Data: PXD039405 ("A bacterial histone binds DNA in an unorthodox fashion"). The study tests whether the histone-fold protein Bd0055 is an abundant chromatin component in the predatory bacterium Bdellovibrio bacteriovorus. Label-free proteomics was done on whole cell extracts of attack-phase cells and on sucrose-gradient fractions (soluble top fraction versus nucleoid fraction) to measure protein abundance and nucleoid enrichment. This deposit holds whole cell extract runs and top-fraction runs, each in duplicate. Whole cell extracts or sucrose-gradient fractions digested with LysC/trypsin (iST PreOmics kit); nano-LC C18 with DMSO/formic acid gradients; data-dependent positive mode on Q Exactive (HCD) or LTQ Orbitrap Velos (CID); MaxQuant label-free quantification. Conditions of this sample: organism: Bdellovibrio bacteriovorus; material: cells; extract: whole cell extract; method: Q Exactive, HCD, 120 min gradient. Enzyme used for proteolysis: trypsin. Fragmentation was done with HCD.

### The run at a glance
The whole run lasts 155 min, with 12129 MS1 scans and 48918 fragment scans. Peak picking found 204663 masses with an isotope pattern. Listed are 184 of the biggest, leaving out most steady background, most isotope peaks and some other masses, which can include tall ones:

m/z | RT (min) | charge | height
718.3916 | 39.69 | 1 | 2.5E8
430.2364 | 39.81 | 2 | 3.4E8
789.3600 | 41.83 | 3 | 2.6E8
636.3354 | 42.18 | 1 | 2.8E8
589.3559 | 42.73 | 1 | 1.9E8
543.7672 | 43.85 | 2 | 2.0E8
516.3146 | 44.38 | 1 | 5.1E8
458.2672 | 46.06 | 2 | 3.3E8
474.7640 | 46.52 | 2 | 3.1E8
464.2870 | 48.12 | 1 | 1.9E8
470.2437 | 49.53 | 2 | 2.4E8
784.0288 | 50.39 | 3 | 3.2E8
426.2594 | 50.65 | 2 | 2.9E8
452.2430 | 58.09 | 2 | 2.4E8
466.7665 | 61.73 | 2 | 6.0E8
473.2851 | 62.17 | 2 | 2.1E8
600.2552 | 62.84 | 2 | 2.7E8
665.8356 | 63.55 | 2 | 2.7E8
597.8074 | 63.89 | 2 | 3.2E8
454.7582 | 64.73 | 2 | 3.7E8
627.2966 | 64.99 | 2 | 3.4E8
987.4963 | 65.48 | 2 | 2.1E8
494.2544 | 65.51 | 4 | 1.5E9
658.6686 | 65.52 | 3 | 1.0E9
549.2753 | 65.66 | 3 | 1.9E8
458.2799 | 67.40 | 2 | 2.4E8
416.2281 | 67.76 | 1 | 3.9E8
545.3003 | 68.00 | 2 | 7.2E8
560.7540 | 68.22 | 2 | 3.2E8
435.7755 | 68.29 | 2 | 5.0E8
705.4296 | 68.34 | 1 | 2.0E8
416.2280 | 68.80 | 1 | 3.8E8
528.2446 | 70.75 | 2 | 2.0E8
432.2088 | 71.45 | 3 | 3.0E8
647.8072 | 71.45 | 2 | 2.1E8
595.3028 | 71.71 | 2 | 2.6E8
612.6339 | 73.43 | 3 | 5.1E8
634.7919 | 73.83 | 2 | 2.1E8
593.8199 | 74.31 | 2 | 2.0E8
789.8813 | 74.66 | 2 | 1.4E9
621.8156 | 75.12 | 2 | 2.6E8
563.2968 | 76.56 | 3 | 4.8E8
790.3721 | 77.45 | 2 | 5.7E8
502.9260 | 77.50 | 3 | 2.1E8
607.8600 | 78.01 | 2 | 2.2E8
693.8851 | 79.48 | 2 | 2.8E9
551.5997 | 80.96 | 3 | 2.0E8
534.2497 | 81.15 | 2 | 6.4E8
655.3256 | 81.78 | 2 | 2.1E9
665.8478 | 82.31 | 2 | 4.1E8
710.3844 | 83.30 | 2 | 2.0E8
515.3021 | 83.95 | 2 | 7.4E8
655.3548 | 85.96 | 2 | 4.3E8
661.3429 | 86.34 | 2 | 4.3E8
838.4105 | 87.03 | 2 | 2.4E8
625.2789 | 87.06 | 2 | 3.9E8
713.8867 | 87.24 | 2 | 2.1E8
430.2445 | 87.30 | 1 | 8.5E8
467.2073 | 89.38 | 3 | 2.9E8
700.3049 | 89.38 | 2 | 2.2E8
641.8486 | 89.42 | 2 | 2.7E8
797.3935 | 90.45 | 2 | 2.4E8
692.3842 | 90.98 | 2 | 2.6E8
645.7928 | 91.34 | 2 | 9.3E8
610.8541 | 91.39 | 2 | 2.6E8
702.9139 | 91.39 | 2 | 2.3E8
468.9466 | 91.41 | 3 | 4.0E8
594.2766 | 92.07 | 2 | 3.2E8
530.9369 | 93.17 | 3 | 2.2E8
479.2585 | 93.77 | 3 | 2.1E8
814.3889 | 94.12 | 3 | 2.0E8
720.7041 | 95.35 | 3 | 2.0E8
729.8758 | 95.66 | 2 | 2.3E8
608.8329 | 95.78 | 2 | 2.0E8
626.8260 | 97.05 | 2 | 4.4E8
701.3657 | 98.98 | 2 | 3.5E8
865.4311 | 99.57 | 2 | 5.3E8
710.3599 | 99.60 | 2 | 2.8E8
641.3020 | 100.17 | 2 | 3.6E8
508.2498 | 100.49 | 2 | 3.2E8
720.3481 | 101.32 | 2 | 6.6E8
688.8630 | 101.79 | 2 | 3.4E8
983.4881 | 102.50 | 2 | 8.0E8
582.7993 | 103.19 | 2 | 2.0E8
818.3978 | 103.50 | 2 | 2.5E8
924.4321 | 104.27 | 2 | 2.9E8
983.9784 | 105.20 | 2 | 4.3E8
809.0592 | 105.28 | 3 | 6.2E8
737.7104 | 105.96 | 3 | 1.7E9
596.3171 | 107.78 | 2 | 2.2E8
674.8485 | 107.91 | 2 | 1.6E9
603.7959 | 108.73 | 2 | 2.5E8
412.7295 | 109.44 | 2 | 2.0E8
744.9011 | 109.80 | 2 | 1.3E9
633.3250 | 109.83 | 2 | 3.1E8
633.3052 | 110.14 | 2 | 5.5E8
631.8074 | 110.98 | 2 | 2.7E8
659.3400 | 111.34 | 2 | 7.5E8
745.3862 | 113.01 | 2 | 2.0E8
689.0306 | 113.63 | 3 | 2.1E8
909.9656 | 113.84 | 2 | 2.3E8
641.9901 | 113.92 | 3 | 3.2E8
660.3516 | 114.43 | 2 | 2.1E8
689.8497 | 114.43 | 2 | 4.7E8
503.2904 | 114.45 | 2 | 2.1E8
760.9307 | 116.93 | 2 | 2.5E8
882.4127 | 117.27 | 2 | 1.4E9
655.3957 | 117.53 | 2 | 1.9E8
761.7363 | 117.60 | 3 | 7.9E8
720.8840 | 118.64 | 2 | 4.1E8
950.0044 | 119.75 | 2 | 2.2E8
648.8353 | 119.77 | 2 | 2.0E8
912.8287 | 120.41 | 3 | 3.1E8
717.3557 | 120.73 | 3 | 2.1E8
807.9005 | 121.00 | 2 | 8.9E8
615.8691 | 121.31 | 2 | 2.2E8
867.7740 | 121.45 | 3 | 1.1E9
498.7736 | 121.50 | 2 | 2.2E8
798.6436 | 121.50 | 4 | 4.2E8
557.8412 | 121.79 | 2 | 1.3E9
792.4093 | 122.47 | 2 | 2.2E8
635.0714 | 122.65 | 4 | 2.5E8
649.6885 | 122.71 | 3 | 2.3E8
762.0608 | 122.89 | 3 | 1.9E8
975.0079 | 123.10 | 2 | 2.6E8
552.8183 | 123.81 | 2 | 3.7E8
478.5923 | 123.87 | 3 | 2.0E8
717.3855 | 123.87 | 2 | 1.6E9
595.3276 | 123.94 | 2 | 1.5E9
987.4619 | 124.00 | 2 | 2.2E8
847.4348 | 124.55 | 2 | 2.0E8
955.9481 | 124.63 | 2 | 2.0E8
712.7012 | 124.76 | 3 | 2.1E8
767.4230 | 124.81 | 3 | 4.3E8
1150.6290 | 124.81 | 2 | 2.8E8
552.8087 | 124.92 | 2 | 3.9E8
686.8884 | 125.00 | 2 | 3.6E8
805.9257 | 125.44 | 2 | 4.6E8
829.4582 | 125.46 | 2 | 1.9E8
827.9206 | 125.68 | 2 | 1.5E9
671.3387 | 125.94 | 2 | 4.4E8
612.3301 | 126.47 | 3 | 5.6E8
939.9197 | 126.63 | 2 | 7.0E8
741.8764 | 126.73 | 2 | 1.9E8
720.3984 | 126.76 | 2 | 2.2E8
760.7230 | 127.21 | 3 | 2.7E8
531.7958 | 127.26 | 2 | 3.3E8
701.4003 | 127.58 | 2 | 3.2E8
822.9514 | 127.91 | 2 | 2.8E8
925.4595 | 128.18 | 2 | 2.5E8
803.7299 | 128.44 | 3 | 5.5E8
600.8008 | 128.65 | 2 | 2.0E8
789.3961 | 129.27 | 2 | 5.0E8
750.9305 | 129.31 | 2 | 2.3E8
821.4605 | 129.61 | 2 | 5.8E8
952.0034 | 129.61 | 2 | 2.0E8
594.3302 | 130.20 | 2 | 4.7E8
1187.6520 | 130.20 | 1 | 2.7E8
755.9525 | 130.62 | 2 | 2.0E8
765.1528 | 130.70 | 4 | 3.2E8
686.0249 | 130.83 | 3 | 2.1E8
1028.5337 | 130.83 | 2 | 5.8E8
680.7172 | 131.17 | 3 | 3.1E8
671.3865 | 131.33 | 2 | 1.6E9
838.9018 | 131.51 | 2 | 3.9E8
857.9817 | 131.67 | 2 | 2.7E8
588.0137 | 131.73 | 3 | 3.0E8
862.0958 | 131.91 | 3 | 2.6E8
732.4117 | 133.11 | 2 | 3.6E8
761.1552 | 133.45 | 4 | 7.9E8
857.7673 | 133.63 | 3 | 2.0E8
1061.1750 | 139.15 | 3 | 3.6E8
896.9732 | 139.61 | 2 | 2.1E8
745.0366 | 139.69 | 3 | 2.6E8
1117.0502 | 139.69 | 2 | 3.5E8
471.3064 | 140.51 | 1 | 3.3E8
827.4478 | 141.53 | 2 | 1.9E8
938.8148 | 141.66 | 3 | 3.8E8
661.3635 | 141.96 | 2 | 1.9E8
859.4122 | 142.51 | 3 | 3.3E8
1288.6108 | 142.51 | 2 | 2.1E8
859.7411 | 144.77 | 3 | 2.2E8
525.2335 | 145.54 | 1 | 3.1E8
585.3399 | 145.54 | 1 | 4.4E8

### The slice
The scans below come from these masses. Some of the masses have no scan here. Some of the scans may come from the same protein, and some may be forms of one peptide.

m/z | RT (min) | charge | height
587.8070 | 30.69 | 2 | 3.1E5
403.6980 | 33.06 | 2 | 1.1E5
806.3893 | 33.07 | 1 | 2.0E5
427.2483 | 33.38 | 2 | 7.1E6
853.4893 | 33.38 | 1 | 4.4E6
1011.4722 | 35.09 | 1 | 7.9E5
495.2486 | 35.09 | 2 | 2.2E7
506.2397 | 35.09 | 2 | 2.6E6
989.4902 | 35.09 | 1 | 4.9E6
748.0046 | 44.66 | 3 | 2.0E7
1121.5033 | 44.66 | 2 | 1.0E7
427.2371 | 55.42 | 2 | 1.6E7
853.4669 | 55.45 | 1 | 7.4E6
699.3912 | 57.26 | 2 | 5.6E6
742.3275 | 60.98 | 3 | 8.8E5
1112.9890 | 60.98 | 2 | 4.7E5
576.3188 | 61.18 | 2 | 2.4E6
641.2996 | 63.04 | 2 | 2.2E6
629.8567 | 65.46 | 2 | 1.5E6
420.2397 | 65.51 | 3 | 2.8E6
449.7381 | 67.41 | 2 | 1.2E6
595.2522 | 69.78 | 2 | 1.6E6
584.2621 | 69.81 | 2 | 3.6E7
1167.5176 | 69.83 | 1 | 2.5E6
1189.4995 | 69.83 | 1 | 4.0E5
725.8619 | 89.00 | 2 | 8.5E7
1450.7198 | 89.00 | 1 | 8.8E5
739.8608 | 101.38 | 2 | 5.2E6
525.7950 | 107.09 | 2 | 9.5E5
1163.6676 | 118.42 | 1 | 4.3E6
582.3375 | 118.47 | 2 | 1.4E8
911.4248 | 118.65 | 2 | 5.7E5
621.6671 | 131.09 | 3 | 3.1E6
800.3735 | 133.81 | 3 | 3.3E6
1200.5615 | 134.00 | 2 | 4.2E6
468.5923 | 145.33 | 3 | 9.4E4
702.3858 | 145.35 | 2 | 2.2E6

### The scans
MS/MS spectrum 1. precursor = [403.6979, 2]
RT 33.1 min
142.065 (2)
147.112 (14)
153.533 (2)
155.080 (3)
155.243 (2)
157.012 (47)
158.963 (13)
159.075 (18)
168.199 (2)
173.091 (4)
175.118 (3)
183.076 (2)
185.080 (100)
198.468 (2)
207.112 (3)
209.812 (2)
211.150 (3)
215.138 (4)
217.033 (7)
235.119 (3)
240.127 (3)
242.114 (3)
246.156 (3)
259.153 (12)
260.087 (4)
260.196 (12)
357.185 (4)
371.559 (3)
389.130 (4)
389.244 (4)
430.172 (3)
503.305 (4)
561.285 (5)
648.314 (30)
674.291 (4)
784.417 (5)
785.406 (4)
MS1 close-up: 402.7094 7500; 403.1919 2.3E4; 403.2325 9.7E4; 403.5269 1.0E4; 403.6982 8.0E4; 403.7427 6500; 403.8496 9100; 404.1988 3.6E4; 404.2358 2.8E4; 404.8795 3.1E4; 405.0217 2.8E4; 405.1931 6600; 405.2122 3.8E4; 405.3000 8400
Fragment matches:
y1 147.112
y2 260.196
y3 389.244
y5 561.285
y6 648.314
b2 159.075
internal SGD 260.087
internal SGDE 389.130
Ranked matches:
* SASGDELK 99%

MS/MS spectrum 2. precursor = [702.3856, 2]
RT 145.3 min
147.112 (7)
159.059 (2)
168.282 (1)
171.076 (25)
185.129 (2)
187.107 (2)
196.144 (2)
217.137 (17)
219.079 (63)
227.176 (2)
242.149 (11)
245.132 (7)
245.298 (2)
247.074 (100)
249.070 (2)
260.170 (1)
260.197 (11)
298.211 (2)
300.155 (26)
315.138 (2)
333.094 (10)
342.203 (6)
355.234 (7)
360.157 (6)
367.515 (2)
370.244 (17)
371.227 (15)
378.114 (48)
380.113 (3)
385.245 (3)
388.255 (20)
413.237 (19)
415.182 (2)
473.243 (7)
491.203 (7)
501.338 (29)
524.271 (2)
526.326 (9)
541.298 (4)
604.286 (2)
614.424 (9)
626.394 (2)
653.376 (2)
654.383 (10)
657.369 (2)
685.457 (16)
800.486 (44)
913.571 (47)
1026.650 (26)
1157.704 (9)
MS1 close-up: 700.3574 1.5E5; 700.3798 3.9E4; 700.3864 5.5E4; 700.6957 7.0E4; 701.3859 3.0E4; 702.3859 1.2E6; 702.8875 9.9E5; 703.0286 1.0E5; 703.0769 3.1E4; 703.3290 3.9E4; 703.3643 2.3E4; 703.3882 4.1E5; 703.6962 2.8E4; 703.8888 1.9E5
Fragment matches:
y1 147.112
y2 260.197
y3 388.255
y4 501.338
y5 614.424
y6 685.457
y7 800.486
y8 913.571
y9 1026.650
y10 1157.704
b2 247.074
b3 378.114
b4 491.203
b5 604.286
y3-H2O 370.244
y3-NH3 371.227
a2 219.079
internal AL 185.129
internal ML-CO 217.137
internal LL 227.176
internal IQ 242.149
internal ML 245.132
internal ALI 298.211
internal LDA 300.155
internal LLD 342.203
internal LIQ 355.234
internal LLDA 413.237
internal MLLD 473.243
Ranked matches:
* DMMLLDALIQLK 99%

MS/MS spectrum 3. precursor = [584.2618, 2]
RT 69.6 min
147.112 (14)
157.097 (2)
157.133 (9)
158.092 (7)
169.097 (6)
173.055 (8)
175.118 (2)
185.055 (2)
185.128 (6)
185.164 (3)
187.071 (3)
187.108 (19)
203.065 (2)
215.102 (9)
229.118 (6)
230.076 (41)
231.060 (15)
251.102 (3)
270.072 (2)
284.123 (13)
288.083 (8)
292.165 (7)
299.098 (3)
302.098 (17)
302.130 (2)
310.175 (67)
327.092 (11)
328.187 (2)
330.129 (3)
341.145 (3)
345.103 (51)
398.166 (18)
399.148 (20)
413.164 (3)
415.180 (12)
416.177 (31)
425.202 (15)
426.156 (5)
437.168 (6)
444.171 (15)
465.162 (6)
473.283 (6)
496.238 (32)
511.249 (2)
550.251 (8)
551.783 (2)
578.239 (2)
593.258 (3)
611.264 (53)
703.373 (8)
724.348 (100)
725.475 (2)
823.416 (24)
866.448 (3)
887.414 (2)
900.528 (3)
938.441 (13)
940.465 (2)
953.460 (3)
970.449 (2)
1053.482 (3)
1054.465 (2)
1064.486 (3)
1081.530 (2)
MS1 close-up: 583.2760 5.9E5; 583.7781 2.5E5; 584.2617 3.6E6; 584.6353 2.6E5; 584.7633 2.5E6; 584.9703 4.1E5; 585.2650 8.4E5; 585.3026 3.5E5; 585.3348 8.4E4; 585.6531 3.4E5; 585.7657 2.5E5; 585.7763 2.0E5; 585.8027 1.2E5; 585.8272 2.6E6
Fragment matches:
y1 147.112
y2 310.175
y3 425.202
y4 496.238
y5 611.264
y6 724.348
y7 823.416
y8 938.441
b3 230.076
b4 345.103
b5 444.171
y2-H2O 292.165
y5-H2O 593.258
b4-H2O 327.092
b5-H2O 426.156
a5 416.177
internal GD 173.055
internal DA 187.071
internal DV-CO 187.108
internal DD-CO 203.065
internal DV 215.102
internal ID 229.118
internal DD 231.060
internal GDD 288.083
internal DAD 302.098
internal DVI 328.187
internal DDV 330.129
internal IDAD 415.180
internal DADY 465.162
Ranked matches:
* GGDDVIDADYK 99%

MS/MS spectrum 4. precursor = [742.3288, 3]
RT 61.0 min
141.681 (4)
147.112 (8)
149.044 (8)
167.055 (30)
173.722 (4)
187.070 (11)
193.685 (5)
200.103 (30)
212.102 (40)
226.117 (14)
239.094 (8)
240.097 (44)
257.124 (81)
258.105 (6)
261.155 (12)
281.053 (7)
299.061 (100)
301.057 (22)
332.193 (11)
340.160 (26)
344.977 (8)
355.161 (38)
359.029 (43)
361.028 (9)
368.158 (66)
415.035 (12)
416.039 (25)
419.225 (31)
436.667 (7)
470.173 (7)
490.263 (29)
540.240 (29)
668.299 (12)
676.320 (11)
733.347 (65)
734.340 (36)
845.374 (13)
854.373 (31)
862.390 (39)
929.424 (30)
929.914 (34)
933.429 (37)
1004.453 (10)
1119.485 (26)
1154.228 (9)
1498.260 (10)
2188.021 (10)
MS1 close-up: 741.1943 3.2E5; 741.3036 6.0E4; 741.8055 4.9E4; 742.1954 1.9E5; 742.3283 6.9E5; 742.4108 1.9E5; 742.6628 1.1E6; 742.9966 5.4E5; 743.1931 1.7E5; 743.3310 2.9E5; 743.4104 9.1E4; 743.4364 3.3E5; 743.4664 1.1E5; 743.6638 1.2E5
Fragment matches:
y1 147.112
y2 261.155
y3 332.193
y4 419.225
y5 490.263
y7 676.320
y8 733.347
y9 862.390
y10 933.429
y11 1004.453
y12 1119.485
y20++ 929.424
b3 240.097
b4 368.158
y9-NH3 845.374
a3 212.102
a4 340.160
internal EG 187.070
internal AQ 200.103
internal QP 226.117
internal QQ 257.124
internal PGAE 355.161
internal PGAEGQ 540.240
Ranked matches:
* [-17.0265]-QGAQPGAEGQQADAAEGGEASANK 99%

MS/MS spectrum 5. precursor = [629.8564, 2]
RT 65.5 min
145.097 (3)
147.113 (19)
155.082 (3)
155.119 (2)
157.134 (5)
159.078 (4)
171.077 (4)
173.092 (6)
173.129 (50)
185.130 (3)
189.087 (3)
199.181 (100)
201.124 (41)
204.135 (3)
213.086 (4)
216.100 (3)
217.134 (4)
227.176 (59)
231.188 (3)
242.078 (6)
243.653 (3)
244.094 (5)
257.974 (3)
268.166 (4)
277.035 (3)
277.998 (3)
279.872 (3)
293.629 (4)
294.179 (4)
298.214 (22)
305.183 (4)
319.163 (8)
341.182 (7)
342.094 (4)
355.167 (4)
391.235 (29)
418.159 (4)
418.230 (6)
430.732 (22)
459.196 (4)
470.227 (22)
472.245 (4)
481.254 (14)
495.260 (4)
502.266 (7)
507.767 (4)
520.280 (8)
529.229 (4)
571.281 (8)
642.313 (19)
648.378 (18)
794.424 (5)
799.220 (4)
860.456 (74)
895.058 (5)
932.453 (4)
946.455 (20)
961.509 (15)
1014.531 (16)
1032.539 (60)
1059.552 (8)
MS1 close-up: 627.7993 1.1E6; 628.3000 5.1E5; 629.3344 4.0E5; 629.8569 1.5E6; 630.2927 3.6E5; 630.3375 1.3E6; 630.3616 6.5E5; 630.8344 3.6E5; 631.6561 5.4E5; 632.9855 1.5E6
Fragment matches:
y1 147.113
y2 294.179
y3 391.235
y4 520.280
y5 648.378
y7 860.456
y7++ 430.732
y8 961.509
y8++ 481.254
y9 1032.539
b2 227.176
b3 298.214
y4-H2O 502.266
y8-H2O++ 472.245
y9-H2O 1014.531
y9-H2O++ 507.767
a2 199.181
internal AT-CO 145.097
internal AT-H2O 155.082
internal IA-CO 157.134
internal AT 173.092
internal IA 185.130
internal PD 213.086
internal PDK 341.182
internal PDKE 470.227
Ranked matches:
* LIATPDKEPFK 99%

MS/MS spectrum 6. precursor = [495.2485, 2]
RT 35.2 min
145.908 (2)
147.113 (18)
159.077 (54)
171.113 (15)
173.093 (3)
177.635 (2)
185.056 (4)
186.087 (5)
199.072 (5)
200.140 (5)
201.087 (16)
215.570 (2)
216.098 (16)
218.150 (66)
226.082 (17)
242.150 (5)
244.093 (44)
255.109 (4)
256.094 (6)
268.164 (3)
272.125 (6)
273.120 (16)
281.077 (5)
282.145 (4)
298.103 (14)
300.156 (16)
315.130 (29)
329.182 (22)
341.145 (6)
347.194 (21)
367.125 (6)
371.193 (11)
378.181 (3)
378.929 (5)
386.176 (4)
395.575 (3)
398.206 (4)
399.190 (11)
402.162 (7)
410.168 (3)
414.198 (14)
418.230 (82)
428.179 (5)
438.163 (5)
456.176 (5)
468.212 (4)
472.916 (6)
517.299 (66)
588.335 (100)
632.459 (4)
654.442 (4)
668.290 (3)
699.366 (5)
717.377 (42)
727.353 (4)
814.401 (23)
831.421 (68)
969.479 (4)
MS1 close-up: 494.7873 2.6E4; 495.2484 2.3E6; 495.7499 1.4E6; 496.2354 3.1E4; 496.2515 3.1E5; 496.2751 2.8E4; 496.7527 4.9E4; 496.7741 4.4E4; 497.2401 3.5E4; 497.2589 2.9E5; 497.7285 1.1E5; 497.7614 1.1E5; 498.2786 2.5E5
Fragment matches:
y1 147.113
y2 218.150
y3 347.194
y4 418.230
y5 517.299
y6 588.335
y7 717.377
y8 831.421
b2 159.077
b3 273.120
b4 402.162
y2-H2O 200.140
y3-H2O 329.182
y7-H2O 699.366
y8-NH3 814.401
b3-H2O 255.109
b3-NH3 256.094
b5-NH3 456.176
internal AV 171.113
internal EA-CO 173.093
internal AN 186.087
internal EA 201.087
internal NE-CO 216.098
internal NE-H2O 226.082
internal AVA 242.150
internal NE 244.093
internal AEA 272.125
internal EAV-H2O 282.145
internal EAV 300.156
internal ANE 315.130
internal EAVA 371.193
internal NEAV 414.198
Ranked matches:
* SANEAVAEAK 99%

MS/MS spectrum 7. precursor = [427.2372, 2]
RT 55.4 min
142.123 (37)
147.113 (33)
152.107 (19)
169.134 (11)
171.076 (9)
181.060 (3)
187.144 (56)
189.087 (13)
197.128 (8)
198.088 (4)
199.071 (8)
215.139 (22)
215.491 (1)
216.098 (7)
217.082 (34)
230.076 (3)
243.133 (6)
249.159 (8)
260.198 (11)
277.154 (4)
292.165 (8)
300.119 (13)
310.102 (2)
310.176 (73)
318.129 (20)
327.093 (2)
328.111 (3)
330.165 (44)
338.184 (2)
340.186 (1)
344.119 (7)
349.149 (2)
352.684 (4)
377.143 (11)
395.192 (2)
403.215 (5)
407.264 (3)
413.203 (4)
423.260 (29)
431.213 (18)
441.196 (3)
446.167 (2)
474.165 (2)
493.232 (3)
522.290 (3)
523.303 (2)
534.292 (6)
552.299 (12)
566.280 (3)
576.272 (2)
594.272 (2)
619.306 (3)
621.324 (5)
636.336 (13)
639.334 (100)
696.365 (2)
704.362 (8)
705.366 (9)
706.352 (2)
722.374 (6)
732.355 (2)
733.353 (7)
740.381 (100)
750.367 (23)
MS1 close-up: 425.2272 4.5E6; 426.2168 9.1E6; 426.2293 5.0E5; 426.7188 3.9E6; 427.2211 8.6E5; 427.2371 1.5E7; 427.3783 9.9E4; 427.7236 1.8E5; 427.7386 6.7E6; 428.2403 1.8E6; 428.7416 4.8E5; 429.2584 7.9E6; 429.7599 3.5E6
Fragment matches:
y1 147.113
y2 310.176
y3 423.260
y4 552.299
y5 639.334
y6 740.381
b2 215.139
b4 431.213
y2-H2O 292.165
y4-H2O 534.292
y5-H2O 621.324
y6-H2O 722.374
b2-H2O 197.128
b4-H2O 413.203
a2 187.144
a4 403.215
internal TS-H2O 171.076
internal TS 189.087
internal SE-H2O 199.071
internal SE 217.082
internal EL 243.133
internal LY-CO 249.159
internal LY 277.154
internal TSE-H2O 300.119
internal TSE 318.129
internal SEL 330.165
internal SELY 493.232
Ranked matches:
* LTSELYK 99%

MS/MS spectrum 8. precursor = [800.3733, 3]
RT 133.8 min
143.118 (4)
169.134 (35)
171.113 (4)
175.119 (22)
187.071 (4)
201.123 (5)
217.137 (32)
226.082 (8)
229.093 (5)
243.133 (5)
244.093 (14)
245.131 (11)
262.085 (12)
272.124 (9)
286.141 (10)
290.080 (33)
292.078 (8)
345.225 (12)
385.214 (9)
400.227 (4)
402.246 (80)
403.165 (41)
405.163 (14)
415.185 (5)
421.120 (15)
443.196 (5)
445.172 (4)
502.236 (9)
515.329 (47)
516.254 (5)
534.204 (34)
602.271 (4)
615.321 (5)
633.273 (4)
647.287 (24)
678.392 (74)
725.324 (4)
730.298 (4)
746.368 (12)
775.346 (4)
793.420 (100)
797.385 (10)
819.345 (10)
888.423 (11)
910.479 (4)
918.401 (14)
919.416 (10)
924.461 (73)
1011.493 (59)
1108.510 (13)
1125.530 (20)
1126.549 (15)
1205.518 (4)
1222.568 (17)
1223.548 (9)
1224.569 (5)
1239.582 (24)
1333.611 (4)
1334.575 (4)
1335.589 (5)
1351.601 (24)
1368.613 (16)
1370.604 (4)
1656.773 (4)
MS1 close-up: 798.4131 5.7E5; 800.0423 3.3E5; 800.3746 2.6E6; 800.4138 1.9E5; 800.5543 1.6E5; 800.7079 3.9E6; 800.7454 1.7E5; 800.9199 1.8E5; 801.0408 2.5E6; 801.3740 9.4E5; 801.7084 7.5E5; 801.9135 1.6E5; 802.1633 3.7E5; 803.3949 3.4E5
Fragment matches:
y1 175.119
y3 345.225
y4 402.246
y5 515.329
y6 678.392
y7 793.420
y8 924.461
y9 1011.493
y10 1125.530
y11 1239.582
y12 1368.613
b2 245.131
b3 405.163
b4 534.204
b5 647.287
b8 918.401
y4-NH3 385.214
y10-NH3 1108.510
y12-NH3 1351.601
b12-H2O 1370.604
a2 217.137
internal GI-CO 143.118
internal GI 171.113
internal EN-H2O 226.082
internal NN 229.093
internal EL 243.133
internal EN 244.093
internal C[+57.0215]E-CO 262.085
internal VDG 272.124
internal DGI 286.141
internal C[+57.0215]E 290.080
internal MC[+57.0215] 292.078
internal C[+57.0215]EL 403.165
internal DGIE 415.185
internal MC[+57.0215]E 421.120
internal C[+57.0215]ELV 502.236
Ranked matches:
* LMC[+57.0215]ELVDGIENNSMDYLGGIR 99%

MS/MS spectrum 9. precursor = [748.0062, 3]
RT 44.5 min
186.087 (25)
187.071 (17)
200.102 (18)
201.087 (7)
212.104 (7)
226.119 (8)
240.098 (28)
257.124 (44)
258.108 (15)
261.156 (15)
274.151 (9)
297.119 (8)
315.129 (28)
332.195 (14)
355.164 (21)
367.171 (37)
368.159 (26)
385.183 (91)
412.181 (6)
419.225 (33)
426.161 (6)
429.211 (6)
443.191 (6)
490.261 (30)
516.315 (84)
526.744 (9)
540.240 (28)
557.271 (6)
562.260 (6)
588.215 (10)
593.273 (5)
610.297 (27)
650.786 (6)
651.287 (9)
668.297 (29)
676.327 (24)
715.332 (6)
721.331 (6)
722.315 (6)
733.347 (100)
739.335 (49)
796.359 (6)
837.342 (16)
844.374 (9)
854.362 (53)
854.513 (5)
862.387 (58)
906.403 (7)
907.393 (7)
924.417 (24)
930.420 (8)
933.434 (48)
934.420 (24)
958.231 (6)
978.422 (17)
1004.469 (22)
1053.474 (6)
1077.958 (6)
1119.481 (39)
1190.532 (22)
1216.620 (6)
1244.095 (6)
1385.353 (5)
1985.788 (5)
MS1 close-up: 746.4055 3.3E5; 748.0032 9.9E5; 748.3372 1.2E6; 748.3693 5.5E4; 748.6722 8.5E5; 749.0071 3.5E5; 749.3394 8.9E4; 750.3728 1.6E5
Against scan 4, the neutral mass is about 17.03 Da heavier. Recurring here: that scan's y4, y5, y7, y8, y9, y10, y11 and y12. Moved by the same mass: that scan's b3 to 257.124, b4 to 385.183.
Fragment matches:
y2 261.156
y3 332.195
y4 419.225
y5 490.261
y7 676.327
y8 733.347
y9 862.387
y10 933.434
y11 1004.469
y12 1119.481
y13 1190.532
b2 186.087
b3 257.124
b4 385.183
b7 610.297
b8 739.335
b9 796.359
b10 924.417
y8-H2O 715.332
y9-H2O 844.374
y14-H2O++ 650.786
y14-NH3++ 651.287
b3-NH3 240.098
b4-NH3 368.159
b7-NH3 593.273
b8-H2O 721.331
b8-NH3 722.315
b10-H2O 906.403
b10-NH3 907.393
internal EG 187.071
internal AQ 200.102
internal AE 201.087
internal QP 226.119
internal GAE 258.108
internal EGQ-H2O 297.119
internal EGQ 315.129
internal PGAE 355.164
internal PGAEG 412.181
internal EGQQ 443.191
internal PGAEGQ 540.240
Ranked matches:
* QGAQPGAEGQQADAAEGGEASANK 99%

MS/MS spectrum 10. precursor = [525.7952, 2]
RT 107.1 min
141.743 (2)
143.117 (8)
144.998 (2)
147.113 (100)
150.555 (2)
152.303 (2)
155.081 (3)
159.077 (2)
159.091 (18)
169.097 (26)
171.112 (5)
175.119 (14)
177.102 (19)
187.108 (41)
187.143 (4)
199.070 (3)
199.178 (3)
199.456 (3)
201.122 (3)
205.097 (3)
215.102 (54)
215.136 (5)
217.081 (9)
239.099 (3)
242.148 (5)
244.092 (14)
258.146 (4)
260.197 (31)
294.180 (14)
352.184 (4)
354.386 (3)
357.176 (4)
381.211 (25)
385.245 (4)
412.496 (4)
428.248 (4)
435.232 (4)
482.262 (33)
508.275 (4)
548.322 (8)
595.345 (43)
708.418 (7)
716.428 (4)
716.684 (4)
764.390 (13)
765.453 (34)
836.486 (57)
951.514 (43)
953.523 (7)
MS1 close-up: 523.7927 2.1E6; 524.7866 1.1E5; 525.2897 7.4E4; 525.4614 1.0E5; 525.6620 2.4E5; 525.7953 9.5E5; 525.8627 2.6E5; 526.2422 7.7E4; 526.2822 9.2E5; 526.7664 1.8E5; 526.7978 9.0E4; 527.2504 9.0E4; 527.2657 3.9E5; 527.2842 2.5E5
Fragment matches:
y1 147.113
y2 294.180
y3 381.211
y4 482.262
y5 595.345
y6 708.418
y7 765.453
y8 836.486
y9 951.514
b2 215.102
a2 187.108
a3 258.146
internal GL-CO 143.117
internal GL 171.112
internal AGL 242.148
internal DAG 244.092
internal DAGL 357.176
internal GLLT 385.245
Ranked matches:
* VDAGLLTSFK 99%

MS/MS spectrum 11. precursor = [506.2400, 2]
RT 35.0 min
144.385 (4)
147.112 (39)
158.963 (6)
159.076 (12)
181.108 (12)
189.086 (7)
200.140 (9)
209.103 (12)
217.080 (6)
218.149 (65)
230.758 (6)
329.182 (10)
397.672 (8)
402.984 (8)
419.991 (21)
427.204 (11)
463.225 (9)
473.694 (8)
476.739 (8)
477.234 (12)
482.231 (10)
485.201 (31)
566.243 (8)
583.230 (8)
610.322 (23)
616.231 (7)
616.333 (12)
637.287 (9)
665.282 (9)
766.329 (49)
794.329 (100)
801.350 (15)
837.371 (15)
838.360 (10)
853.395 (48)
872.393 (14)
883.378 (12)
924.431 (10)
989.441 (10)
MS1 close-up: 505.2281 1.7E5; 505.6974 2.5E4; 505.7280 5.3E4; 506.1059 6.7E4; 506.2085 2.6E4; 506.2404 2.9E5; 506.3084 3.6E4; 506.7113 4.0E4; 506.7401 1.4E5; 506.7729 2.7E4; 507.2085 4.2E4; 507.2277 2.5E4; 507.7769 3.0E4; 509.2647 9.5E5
Against scan 6, this peptide measures about 21.98 Da heavier. The peaks in common include scan 6's b2, y1 and y2. Shifted by that mass: that scan's y6 to 610.322, y8 to 853.395.
Fragment matches:
y1 147.112
y2 218.149
y6 610.322
y8 853.395
y8++ 427.204
y9 924.431
b2 159.076
b8 794.329
y2-H2O 200.140
a8 766.329
Ranked matches:
* SANEAVAEAK and a sodium ion in place of a proton (+21.982 Da), position not fixed by the fragments 90%

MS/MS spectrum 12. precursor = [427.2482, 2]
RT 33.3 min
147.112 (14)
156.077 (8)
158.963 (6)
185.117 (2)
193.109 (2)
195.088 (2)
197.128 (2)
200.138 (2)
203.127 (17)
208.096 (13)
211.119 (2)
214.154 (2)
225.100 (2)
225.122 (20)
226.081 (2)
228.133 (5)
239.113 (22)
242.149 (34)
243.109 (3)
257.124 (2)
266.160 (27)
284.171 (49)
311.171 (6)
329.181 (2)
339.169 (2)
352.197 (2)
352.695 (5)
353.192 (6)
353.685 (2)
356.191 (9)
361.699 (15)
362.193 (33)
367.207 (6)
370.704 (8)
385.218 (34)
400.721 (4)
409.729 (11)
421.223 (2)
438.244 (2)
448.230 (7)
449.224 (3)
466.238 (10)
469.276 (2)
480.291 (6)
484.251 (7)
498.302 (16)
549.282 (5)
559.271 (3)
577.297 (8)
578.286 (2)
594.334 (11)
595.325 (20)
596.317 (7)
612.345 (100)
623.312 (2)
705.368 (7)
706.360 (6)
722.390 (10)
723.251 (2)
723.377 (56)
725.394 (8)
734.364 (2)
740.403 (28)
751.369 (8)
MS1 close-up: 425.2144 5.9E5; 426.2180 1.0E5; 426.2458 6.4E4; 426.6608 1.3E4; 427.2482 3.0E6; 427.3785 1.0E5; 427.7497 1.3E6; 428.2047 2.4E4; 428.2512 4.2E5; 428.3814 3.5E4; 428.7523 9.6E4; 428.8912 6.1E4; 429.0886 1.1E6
Fragment matches:
y1 147.112
y2 284.171
y3 385.218
y4 498.302
y5 612.345
y6 740.403
y6++ 370.704
b2 242.149
b3 356.191
b4 469.276
y2-H2O 266.160
y3-H2O 367.207
y4-H2O 480.291
y5-H2O 594.334
y6-H2O 722.390
y6-NH3 723.377
y6-H2O++ 361.699
y6-NH3++ 362.193
b2-NH3 225.122
b3-NH3 339.169
a2 214.154
internal NL-CO 200.138
internal TH-CO 211.119
internal NL 228.133
internal TH 239.113
internal QN 243.109
internal NLT-H2O 311.171
internal NLT 329.181
internal LTH 352.197
internal NLTH 466.238
Ranked matches:
* LQNLTHK 99%

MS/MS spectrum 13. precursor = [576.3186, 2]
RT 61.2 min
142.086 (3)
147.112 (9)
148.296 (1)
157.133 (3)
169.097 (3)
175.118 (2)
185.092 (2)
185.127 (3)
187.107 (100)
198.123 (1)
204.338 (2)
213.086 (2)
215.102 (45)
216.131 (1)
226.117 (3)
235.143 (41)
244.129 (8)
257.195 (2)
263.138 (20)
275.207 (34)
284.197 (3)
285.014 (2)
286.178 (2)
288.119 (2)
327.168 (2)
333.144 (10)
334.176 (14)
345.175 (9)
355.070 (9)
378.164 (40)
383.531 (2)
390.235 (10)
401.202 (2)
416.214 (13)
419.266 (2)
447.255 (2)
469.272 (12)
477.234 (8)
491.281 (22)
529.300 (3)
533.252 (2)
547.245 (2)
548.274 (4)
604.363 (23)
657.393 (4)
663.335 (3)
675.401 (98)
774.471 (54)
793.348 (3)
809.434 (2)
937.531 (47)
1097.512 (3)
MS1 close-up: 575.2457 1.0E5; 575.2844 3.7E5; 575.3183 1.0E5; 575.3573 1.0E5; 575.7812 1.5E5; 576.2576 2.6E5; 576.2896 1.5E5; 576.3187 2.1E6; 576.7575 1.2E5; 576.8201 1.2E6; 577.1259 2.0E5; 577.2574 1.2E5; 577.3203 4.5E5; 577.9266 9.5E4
Fragment matches:
y1 147.112
y2 275.207
y3 390.235
y4 491.281
y5 604.363
y6 675.401
y7 774.471
y8 937.531
y8++ 469.272
b2 215.102
b3 378.164
b4 477.234
b5 548.274
y2-H2O 257.195
y6-H2O 657.393
a2 187.107
internal AI-CO 157.133
internal AI 185.127
internal VY-CO 235.143
internal DK 244.129
internal VY 263.138
internal VAI 284.197
internal AIT 286.178
internal TDK-H2O 327.168
internal YVA 334.176
internal TDK 345.175
internal AITD 401.202
internal YVAI 447.255
Ranked matches:
* DVYVAITDKK 99%

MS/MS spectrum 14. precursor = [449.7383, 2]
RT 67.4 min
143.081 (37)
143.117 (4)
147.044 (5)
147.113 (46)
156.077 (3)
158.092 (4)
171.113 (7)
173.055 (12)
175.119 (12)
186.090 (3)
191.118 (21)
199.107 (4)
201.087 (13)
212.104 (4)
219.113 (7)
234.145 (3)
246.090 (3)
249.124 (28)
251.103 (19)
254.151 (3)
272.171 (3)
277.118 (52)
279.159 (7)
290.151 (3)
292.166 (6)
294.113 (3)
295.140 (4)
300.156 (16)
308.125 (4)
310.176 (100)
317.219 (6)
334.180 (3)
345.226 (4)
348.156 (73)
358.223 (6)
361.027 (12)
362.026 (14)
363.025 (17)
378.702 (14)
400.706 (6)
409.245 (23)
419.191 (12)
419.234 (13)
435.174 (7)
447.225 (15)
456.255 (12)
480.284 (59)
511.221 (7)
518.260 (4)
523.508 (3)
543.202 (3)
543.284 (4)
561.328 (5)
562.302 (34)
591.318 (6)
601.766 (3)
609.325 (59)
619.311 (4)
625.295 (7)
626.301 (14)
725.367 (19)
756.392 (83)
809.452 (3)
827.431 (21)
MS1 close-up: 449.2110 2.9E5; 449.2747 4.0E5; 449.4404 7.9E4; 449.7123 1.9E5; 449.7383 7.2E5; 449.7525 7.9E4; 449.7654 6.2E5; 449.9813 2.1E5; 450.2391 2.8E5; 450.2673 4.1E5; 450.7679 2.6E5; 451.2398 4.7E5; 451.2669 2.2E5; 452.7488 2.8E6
Fragment matches: nothing assigned
Ranked matches: not identified

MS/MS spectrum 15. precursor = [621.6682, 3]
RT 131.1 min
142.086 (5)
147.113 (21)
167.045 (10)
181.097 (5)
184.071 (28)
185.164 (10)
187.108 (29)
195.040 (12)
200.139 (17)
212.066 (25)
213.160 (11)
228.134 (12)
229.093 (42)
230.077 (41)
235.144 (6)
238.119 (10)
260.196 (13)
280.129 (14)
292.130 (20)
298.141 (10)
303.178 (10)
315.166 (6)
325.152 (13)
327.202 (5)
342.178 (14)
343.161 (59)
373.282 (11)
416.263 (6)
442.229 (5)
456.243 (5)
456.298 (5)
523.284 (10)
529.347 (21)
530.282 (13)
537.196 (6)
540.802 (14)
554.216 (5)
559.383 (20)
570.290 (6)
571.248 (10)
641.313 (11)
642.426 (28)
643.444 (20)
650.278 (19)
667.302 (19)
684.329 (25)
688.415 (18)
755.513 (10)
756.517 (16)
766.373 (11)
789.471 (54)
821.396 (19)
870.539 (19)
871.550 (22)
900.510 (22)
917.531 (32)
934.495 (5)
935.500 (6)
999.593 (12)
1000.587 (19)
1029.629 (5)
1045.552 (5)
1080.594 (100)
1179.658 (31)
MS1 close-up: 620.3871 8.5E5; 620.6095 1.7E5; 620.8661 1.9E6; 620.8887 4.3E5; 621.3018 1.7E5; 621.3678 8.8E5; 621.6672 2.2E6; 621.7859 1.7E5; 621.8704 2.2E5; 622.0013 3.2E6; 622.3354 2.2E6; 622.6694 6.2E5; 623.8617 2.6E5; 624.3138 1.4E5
Fragment matches:
y1 147.113
y2 260.196
y3 373.282
y4 559.383
y6 789.471
y7 917.531
y8 1080.594
y8++ 540.802
y9 1179.658
b2 229.093
b3 342.178
b5 571.248
b6 684.329
y7-NH3 900.510
b2-NH3 212.066
b3-NH3 325.152
b5-NH3 554.216
b6-NH3 667.302
b7-NH3 766.373
internal LV-CO 185.164
internal NL-CO 200.139
internal LV 213.160
internal NL 228.134
internal DN 230.077
internal YQ 292.130
internal NLV 327.202
internal NLD 343.161
internal DNLV 442.229
internal LDNL 456.243
internal TEK[+58.0055]L 530.282
Ranked matches:
* NNLDNLVYQTEK[+58.0055]LIK 75%

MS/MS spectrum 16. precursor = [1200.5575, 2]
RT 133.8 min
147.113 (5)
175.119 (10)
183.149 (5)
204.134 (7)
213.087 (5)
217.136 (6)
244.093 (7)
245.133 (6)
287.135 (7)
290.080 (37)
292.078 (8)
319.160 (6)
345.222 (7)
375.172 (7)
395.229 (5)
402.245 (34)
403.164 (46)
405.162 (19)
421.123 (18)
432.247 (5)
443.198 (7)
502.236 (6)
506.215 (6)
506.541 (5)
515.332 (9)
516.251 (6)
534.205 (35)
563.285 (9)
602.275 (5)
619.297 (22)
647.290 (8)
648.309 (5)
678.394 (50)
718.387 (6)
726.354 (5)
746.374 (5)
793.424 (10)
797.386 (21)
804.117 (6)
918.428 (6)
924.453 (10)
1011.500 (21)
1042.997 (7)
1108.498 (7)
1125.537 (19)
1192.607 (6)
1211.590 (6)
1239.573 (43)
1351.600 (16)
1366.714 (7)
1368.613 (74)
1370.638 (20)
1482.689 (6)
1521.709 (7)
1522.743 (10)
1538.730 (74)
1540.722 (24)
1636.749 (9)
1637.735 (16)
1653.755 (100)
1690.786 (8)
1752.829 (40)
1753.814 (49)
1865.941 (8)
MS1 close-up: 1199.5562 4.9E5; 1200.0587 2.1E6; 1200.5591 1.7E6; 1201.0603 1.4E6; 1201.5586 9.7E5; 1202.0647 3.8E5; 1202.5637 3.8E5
Fragment matches:
y1 175.119
y3 345.222
y4 402.245
y5 515.332
y6 678.394
y7 793.424
y8 924.453
y9 1011.500
y10 1125.537
y11 1239.573
y12 1368.613
y14 1538.730
y15 1653.755
y16 1752.829
y17 1865.941
b2 245.133
b3 405.162
b4 534.205
b5 647.290
y10-NH3 1108.498
y12-NH3 1351.600
y14-NH3 1521.709
y15-NH3 1636.749
a2 217.136
a5 619.297
internal EN 244.093
internal C[+57.0215]E 290.080
internal MC[+57.0215] 292.078
internal C[+57.0215]EL 403.164
internal MC[+57.0215]E 421.123
internal C[+57.0215]ELV 502.236
Ranked matches:
* LMC[+57.0215]ELVDGIENNSMDYLGGIR picked at isotope +1 99%

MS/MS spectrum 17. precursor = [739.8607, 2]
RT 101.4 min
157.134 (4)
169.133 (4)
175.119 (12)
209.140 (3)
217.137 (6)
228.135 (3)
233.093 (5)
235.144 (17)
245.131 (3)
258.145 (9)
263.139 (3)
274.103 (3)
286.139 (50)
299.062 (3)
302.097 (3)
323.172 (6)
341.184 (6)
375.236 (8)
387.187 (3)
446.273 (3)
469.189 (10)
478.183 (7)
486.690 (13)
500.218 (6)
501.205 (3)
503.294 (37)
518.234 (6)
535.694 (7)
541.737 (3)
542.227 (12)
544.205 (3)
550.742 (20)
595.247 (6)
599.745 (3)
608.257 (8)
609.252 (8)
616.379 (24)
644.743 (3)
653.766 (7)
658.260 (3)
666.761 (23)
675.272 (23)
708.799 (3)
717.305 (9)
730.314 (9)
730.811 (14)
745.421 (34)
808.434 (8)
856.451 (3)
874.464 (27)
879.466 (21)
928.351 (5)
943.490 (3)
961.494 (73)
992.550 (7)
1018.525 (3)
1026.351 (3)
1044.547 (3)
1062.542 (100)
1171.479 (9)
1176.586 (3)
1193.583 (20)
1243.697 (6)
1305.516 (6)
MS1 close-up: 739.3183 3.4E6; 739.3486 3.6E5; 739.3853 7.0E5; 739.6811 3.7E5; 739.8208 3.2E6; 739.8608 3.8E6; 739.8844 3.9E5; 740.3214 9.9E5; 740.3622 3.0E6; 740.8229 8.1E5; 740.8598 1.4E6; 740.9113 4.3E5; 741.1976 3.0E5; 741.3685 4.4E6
Fragment matches:
y1 175.119
y3 375.236
y4 446.273
y5 503.294
y6 616.379
y7 745.421
y8 874.464
y9 961.494
y10 1062.542
y11 1193.583
b3 286.139
y8-H2O 856.451
y9-H2O 943.490
b5-H2O 500.218
a3 258.145
internal LM-CO 217.137
internal MT 233.093
internal LM 245.131
Ranked matches:
* GDLMTSEELGASIR 99%

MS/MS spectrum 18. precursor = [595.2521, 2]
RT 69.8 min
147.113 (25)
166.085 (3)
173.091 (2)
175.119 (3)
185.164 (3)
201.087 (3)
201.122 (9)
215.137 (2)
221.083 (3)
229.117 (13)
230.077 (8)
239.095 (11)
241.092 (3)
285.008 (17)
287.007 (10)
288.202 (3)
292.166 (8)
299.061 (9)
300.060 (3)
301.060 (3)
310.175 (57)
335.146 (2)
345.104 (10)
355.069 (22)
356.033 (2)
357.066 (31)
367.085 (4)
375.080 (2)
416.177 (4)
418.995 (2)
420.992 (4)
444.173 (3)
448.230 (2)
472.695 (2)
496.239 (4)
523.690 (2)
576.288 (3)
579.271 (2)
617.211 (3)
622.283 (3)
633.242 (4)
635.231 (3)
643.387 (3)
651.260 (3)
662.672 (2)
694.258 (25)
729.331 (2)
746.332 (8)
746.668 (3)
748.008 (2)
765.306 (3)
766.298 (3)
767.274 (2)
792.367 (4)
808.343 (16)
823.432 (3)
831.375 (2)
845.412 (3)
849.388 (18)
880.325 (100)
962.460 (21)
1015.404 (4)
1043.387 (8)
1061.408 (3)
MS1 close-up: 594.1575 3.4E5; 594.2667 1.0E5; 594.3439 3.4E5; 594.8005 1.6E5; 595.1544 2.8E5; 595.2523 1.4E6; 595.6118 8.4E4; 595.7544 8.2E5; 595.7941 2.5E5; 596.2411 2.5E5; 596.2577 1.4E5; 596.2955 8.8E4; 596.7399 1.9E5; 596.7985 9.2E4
Relative to scan 3, the neutral mass is about 21.98 Da heavier. The peaks in common include scan 3's b3, b4, b5, y1, y2 and y4. Moved by the same mass: that scan's y5 to 633.242, y6 to 746.332, y7 to 845.412.
Fragment matches:
y1 147.113
y2 310.175
y4 496.239
y5 633.242
y6 746.332
y7 845.412
b3 230.077
b4 345.104
b5 444.173
b7 694.258
b8 765.306
b9 880.325
b10 1043.387
y2-H2O 292.166
a5 416.177
Ranked matches:
* GGDDVIDADYK plus a sodium ion in place of a proton (+21.982 Da), site not determined 90%

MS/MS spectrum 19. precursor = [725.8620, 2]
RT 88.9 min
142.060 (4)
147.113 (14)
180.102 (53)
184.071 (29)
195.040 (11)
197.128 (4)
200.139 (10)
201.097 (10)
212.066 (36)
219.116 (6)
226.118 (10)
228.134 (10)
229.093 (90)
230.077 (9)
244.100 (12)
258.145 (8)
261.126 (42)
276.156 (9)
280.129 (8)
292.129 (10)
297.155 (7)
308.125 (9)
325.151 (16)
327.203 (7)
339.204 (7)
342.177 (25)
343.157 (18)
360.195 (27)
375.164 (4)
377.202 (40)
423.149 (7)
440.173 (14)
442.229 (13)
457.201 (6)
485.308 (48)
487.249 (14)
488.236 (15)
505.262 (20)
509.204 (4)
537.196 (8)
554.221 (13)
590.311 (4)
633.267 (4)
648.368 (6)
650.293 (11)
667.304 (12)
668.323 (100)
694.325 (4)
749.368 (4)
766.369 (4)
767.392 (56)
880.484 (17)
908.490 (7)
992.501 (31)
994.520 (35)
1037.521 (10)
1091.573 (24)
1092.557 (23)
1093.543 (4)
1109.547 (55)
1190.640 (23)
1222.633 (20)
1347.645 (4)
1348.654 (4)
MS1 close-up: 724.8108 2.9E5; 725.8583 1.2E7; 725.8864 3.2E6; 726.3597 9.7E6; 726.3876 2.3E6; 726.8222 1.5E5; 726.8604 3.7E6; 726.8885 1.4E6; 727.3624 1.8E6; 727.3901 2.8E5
Fragment matches:
y1 147.113
y2 276.156
y3 377.202
y4 505.262
y5 668.323
y6 767.392
y7 880.484
y8 994.520
y9 1109.547
y10 1222.633
b2 229.093
b3 342.177
b4 457.201
y2-H2O 258.145
y4-H2O 487.249
y4-NH3 488.236
b2-NH3 212.066
b3-NH3 325.151
b4-NH3 440.173
b5-NH3 554.221
b6-NH3 667.304
b7-NH3 766.369
a2 201.097
internal NL-CO 200.139
internal NL 228.134
internal DN 230.077
internal YQ 292.129
internal NLV 327.203
internal DNLV 442.229
Ranked matches:
* NNLDNLVYQTEK 99%
Probable second peptide in the scan: LM[+15.9949]VVSEQYPQLK/2 at m/z 725.89, with b2 261.126, b3 360.195, y4 485.308, y5 648.368, y8 992.501, y9 1091.573, y10 1190.640

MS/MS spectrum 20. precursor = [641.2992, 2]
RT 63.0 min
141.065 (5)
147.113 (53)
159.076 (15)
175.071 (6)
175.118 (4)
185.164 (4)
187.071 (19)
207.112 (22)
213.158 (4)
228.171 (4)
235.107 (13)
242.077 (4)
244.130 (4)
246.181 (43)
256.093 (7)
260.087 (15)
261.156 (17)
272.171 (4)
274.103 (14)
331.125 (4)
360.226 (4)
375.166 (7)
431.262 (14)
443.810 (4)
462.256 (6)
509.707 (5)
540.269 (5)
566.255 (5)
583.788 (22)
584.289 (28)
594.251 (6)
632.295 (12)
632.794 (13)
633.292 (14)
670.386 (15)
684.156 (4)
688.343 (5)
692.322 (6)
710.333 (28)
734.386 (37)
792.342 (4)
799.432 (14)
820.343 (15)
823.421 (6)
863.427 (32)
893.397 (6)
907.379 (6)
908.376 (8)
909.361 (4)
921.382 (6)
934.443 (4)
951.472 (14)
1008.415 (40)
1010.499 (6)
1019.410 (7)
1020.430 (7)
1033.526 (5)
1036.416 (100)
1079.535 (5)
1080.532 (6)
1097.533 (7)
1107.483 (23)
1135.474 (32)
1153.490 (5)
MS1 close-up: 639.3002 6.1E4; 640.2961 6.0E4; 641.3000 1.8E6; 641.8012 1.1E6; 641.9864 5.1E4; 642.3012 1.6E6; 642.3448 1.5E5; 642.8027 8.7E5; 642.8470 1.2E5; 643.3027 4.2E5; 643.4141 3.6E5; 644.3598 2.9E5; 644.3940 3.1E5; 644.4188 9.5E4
Fragment matches:
y1 147.113
y2 246.181
y4 462.256
y6 710.333
y7 823.421
y8 951.472
y10 1079.535
y10++ 540.269
y11++ 583.788
b3 260.087
b4 331.125
b8 820.343
b9 907.379
b10 1036.416
b11 1135.474
y2-H2O 228.171
y6-H2O 692.322
y8-NH3 934.443
b3-H2O 242.077
a2 175.071
parent-H2O++ 632.295
y11++ isotope 584.289
parent-H2O++ isotope 632.794
parent-H2O++ 2nd isotope 633.292
Ranked matches:
* DSGAQLPESEVK and a sodium ion in place of a proton (+21.982 Da), position not fixed by the fragments 90%

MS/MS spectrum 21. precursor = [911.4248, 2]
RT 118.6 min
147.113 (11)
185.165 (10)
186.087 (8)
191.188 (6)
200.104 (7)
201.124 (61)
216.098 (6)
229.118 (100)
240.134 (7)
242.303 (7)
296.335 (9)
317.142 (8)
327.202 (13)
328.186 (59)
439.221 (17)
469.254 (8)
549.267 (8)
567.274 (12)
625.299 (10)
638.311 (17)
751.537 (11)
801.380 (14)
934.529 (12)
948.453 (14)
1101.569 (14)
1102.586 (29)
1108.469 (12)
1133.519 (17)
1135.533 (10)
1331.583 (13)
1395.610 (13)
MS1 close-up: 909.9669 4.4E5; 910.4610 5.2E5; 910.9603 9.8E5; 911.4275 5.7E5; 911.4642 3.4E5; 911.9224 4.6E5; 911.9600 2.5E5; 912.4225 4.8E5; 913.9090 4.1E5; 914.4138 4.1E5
Fragment matches:
y1 147.113
y3 439.221
y4 567.274
y5 638.311
y6 801.380
y7 948.453
y9 1133.519
y11 1395.610
b2 229.118
b3 328.186
y4-H2O 549.267
y11-CH4SO 1331.583
a2 201.124
internal GQ 186.087
internal AQ 200.104
Ranked matches:
* DLVVDM[+15.9949]GQFYAQYEK 99%

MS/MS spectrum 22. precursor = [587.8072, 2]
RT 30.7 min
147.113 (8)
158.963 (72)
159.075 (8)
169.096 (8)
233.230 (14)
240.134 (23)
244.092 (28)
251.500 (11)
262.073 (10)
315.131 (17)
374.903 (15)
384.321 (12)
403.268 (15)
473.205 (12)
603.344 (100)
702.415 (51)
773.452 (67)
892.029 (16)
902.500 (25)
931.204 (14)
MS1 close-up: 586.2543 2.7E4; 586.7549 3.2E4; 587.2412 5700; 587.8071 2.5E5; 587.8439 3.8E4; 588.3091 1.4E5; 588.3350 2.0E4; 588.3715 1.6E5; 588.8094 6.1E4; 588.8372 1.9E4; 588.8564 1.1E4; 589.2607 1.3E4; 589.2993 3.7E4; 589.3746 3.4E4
Against scan 6, this peptide measures about 185.12 Da heavier. Recurring here: scan 6's b2 and y1. Moved by the same mass: scan 6's y2 to 403.268 (y3 here), y4 to 603.344 (y5 here), y5 to 702.415 (y6 here), y6 to 773.452 (y7 here), y7 to 902.500 (y8 here).
Fragment matches:
y1 147.113
y3 403.268
y5 603.344
y6 702.415
y7 773.452
y8 902.500
b2 159.075
b5 473.205
internal NE 244.092
internal ANE 315.131
Ranked matches:
* SANEAVAEAK[+57.0215]K 75%

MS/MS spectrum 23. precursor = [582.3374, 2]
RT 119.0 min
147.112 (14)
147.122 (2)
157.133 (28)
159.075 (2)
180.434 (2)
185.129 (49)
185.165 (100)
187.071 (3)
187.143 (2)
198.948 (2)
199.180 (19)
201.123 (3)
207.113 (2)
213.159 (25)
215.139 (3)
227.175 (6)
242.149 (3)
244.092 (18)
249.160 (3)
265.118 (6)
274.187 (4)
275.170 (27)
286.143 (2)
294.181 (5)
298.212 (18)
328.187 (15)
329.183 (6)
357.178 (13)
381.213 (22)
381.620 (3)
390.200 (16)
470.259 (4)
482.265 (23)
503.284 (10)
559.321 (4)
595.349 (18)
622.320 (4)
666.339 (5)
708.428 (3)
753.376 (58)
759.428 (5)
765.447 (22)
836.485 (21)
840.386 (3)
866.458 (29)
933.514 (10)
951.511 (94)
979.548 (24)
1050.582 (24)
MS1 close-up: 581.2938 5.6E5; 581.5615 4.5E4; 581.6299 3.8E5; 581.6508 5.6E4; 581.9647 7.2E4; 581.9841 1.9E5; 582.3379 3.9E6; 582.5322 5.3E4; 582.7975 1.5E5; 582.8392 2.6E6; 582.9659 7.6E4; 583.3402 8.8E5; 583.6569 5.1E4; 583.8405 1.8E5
Relative to scan 10, the neutral mass is about 113.08 Da heavier. Recurring here: scan 10's y2, y3, y4, y5, y6, y7, y8 and y9. Moved by the same mass: that scan's b2 to 328.187 (b3 here).
Fragment matches:
y1 147.112
y2 294.181
y3 381.213
y4 482.265
y5 595.349
y6 708.428
y7 765.447
y8 836.485
y9 951.511
y10 1050.582
b2 213.159
b3 328.187
y9-H2O 933.514
a2 185.165
internal DA-CO 159.075
internal DA 187.071
internal LT-CO 187.143
internal LL-CO 199.180
internal LT 215.139
internal LL 227.175
internal AGL 242.149
internal DAG 244.092
internal DAGL 357.178
Ranked matches:
* LVDAGLLTSFK 99%

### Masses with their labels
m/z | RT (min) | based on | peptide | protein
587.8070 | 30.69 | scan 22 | SANEAVAEAK[+57.0215]K (uncertain) | dnaK, if the peptide is right
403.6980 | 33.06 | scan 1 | SASGDELK | dnaK
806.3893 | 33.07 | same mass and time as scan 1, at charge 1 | SASGDELK | dnaK
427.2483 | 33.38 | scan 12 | LQNLTHK | dnaK
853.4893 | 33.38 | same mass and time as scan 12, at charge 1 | LQNLTHK | dnaK
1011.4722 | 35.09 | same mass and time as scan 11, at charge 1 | SANEAVAEAK plus a sodium ion in place of a proton (+21.982 Da), site not determined | dnaK
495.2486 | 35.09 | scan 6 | SANEAVAEAK | dnaK
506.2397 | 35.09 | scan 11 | SANEAVAEAK, carrying a sodium ion in place of a proton (+21.982 Da) at an undetermined site | dnaK
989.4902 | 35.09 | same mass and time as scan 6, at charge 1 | SANEAVAEAK | dnaK
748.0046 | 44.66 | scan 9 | QGAQPGAEGQQADAAEGGEASANK | dnaK
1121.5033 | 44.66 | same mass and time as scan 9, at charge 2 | QGAQPGAEGQQADAAEGGEASANK | dnaK
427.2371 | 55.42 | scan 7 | LTSELYK | dnaK
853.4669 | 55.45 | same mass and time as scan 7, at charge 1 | LTSELYK | dnaK
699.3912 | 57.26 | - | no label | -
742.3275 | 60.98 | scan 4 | [-17.0265]-QGAQPGAEGQQADAAEGGEASANK | dnaK
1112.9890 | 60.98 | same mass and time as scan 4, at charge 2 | [-17.0265]-QGAQPGAEGQQADAAEGGEASANK | dnaK
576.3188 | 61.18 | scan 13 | DVYVAITDKK | Transcriptional regulator (Q6MNS4)
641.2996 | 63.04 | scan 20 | DSGAQLPESEVK plus a sodium ion in place of a proton (+21.982 Da), site not determined | dnaK
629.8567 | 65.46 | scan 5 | LIATPDKEPFK | Transcriptional regulator (Q6MNS4)
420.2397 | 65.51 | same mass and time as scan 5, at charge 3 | LIATPDKEPFK | Transcriptional regulator (Q6MNS4)
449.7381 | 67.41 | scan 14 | no label | -
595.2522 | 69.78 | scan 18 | GGDDVIDADYK + a sodium ion in place of a proton (+21.982 Da) (site open) | dnaK
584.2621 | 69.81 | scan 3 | GGDDVIDADYK | dnaK
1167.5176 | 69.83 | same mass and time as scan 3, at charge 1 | GGDDVIDADYK | dnaK
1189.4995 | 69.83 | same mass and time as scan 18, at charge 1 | GGDDVIDADYK + a sodium ion in place of a proton (+21.982 Da) (site open) | dnaK
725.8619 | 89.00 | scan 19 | NNLDNLVYQTEK | dnaK
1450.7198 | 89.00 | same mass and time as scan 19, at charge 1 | NNLDNLVYQTEK | dnaK
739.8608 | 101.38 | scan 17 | GDLMTSEELGASIR | Transcriptional regulator (Q6MNS4)
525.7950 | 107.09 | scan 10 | VDAGLLTSFK | Transcriptional regulator (Q6MNS4)
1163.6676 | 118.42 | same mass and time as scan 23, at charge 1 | LVDAGLLTSFK | Transcriptional regulator (Q6MNS4)
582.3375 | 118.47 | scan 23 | LVDAGLLTSFK | Transcriptional regulator (Q6MNS4)
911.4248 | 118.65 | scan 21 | DLVVDM[+15.9949]GQFYAQYEK | sdhB
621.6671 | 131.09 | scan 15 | NNLDNLVYQTEK[+58.0055]LIK (uncertain) | dnaK, if the peptide is right
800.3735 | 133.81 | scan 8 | LMC[+57.0215]ELVDGIENNSMDYLGGIR | Transcriptional regulator (Q6MNS4)
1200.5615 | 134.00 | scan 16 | LMC[+57.0215]ELVDGIENNSMDYLGGIR picked at isotope +1 | Transcriptional regulator (Q6MNS4)
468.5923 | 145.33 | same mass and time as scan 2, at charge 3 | DMMLLDALIQLK | sdhB
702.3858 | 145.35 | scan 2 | DMMLLDALIQLK | sdhB

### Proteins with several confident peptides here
- Scans 1, 3, 4, 6, 7, 9, 11, 12, 18, 19 and 20: 8 peptides of Chaperone protein DnaK (dnaK, Q6MNF8). These scans cover residues 529-540, 544-565, 572-579, 585-598 and 600-634 of its 637 residues. Scans 15 and 22 may belong here too.
- Scans 2 and 21: 2 peptides of Succinate dehydrogenase iron-sulfur subunit (sdhB, P07014, Escherichia coli). These scans cover residues 32-43 and 102-116 of its 238 residues.
- Scans 5, 8, 10, 13, 16, 17 and 23: 6 peptides of Transcriptional regulator (Bd1163, Q6MNS4). These scans cover residues 21-34, 47-57, 76-96 and 107-127 of its 137 residues.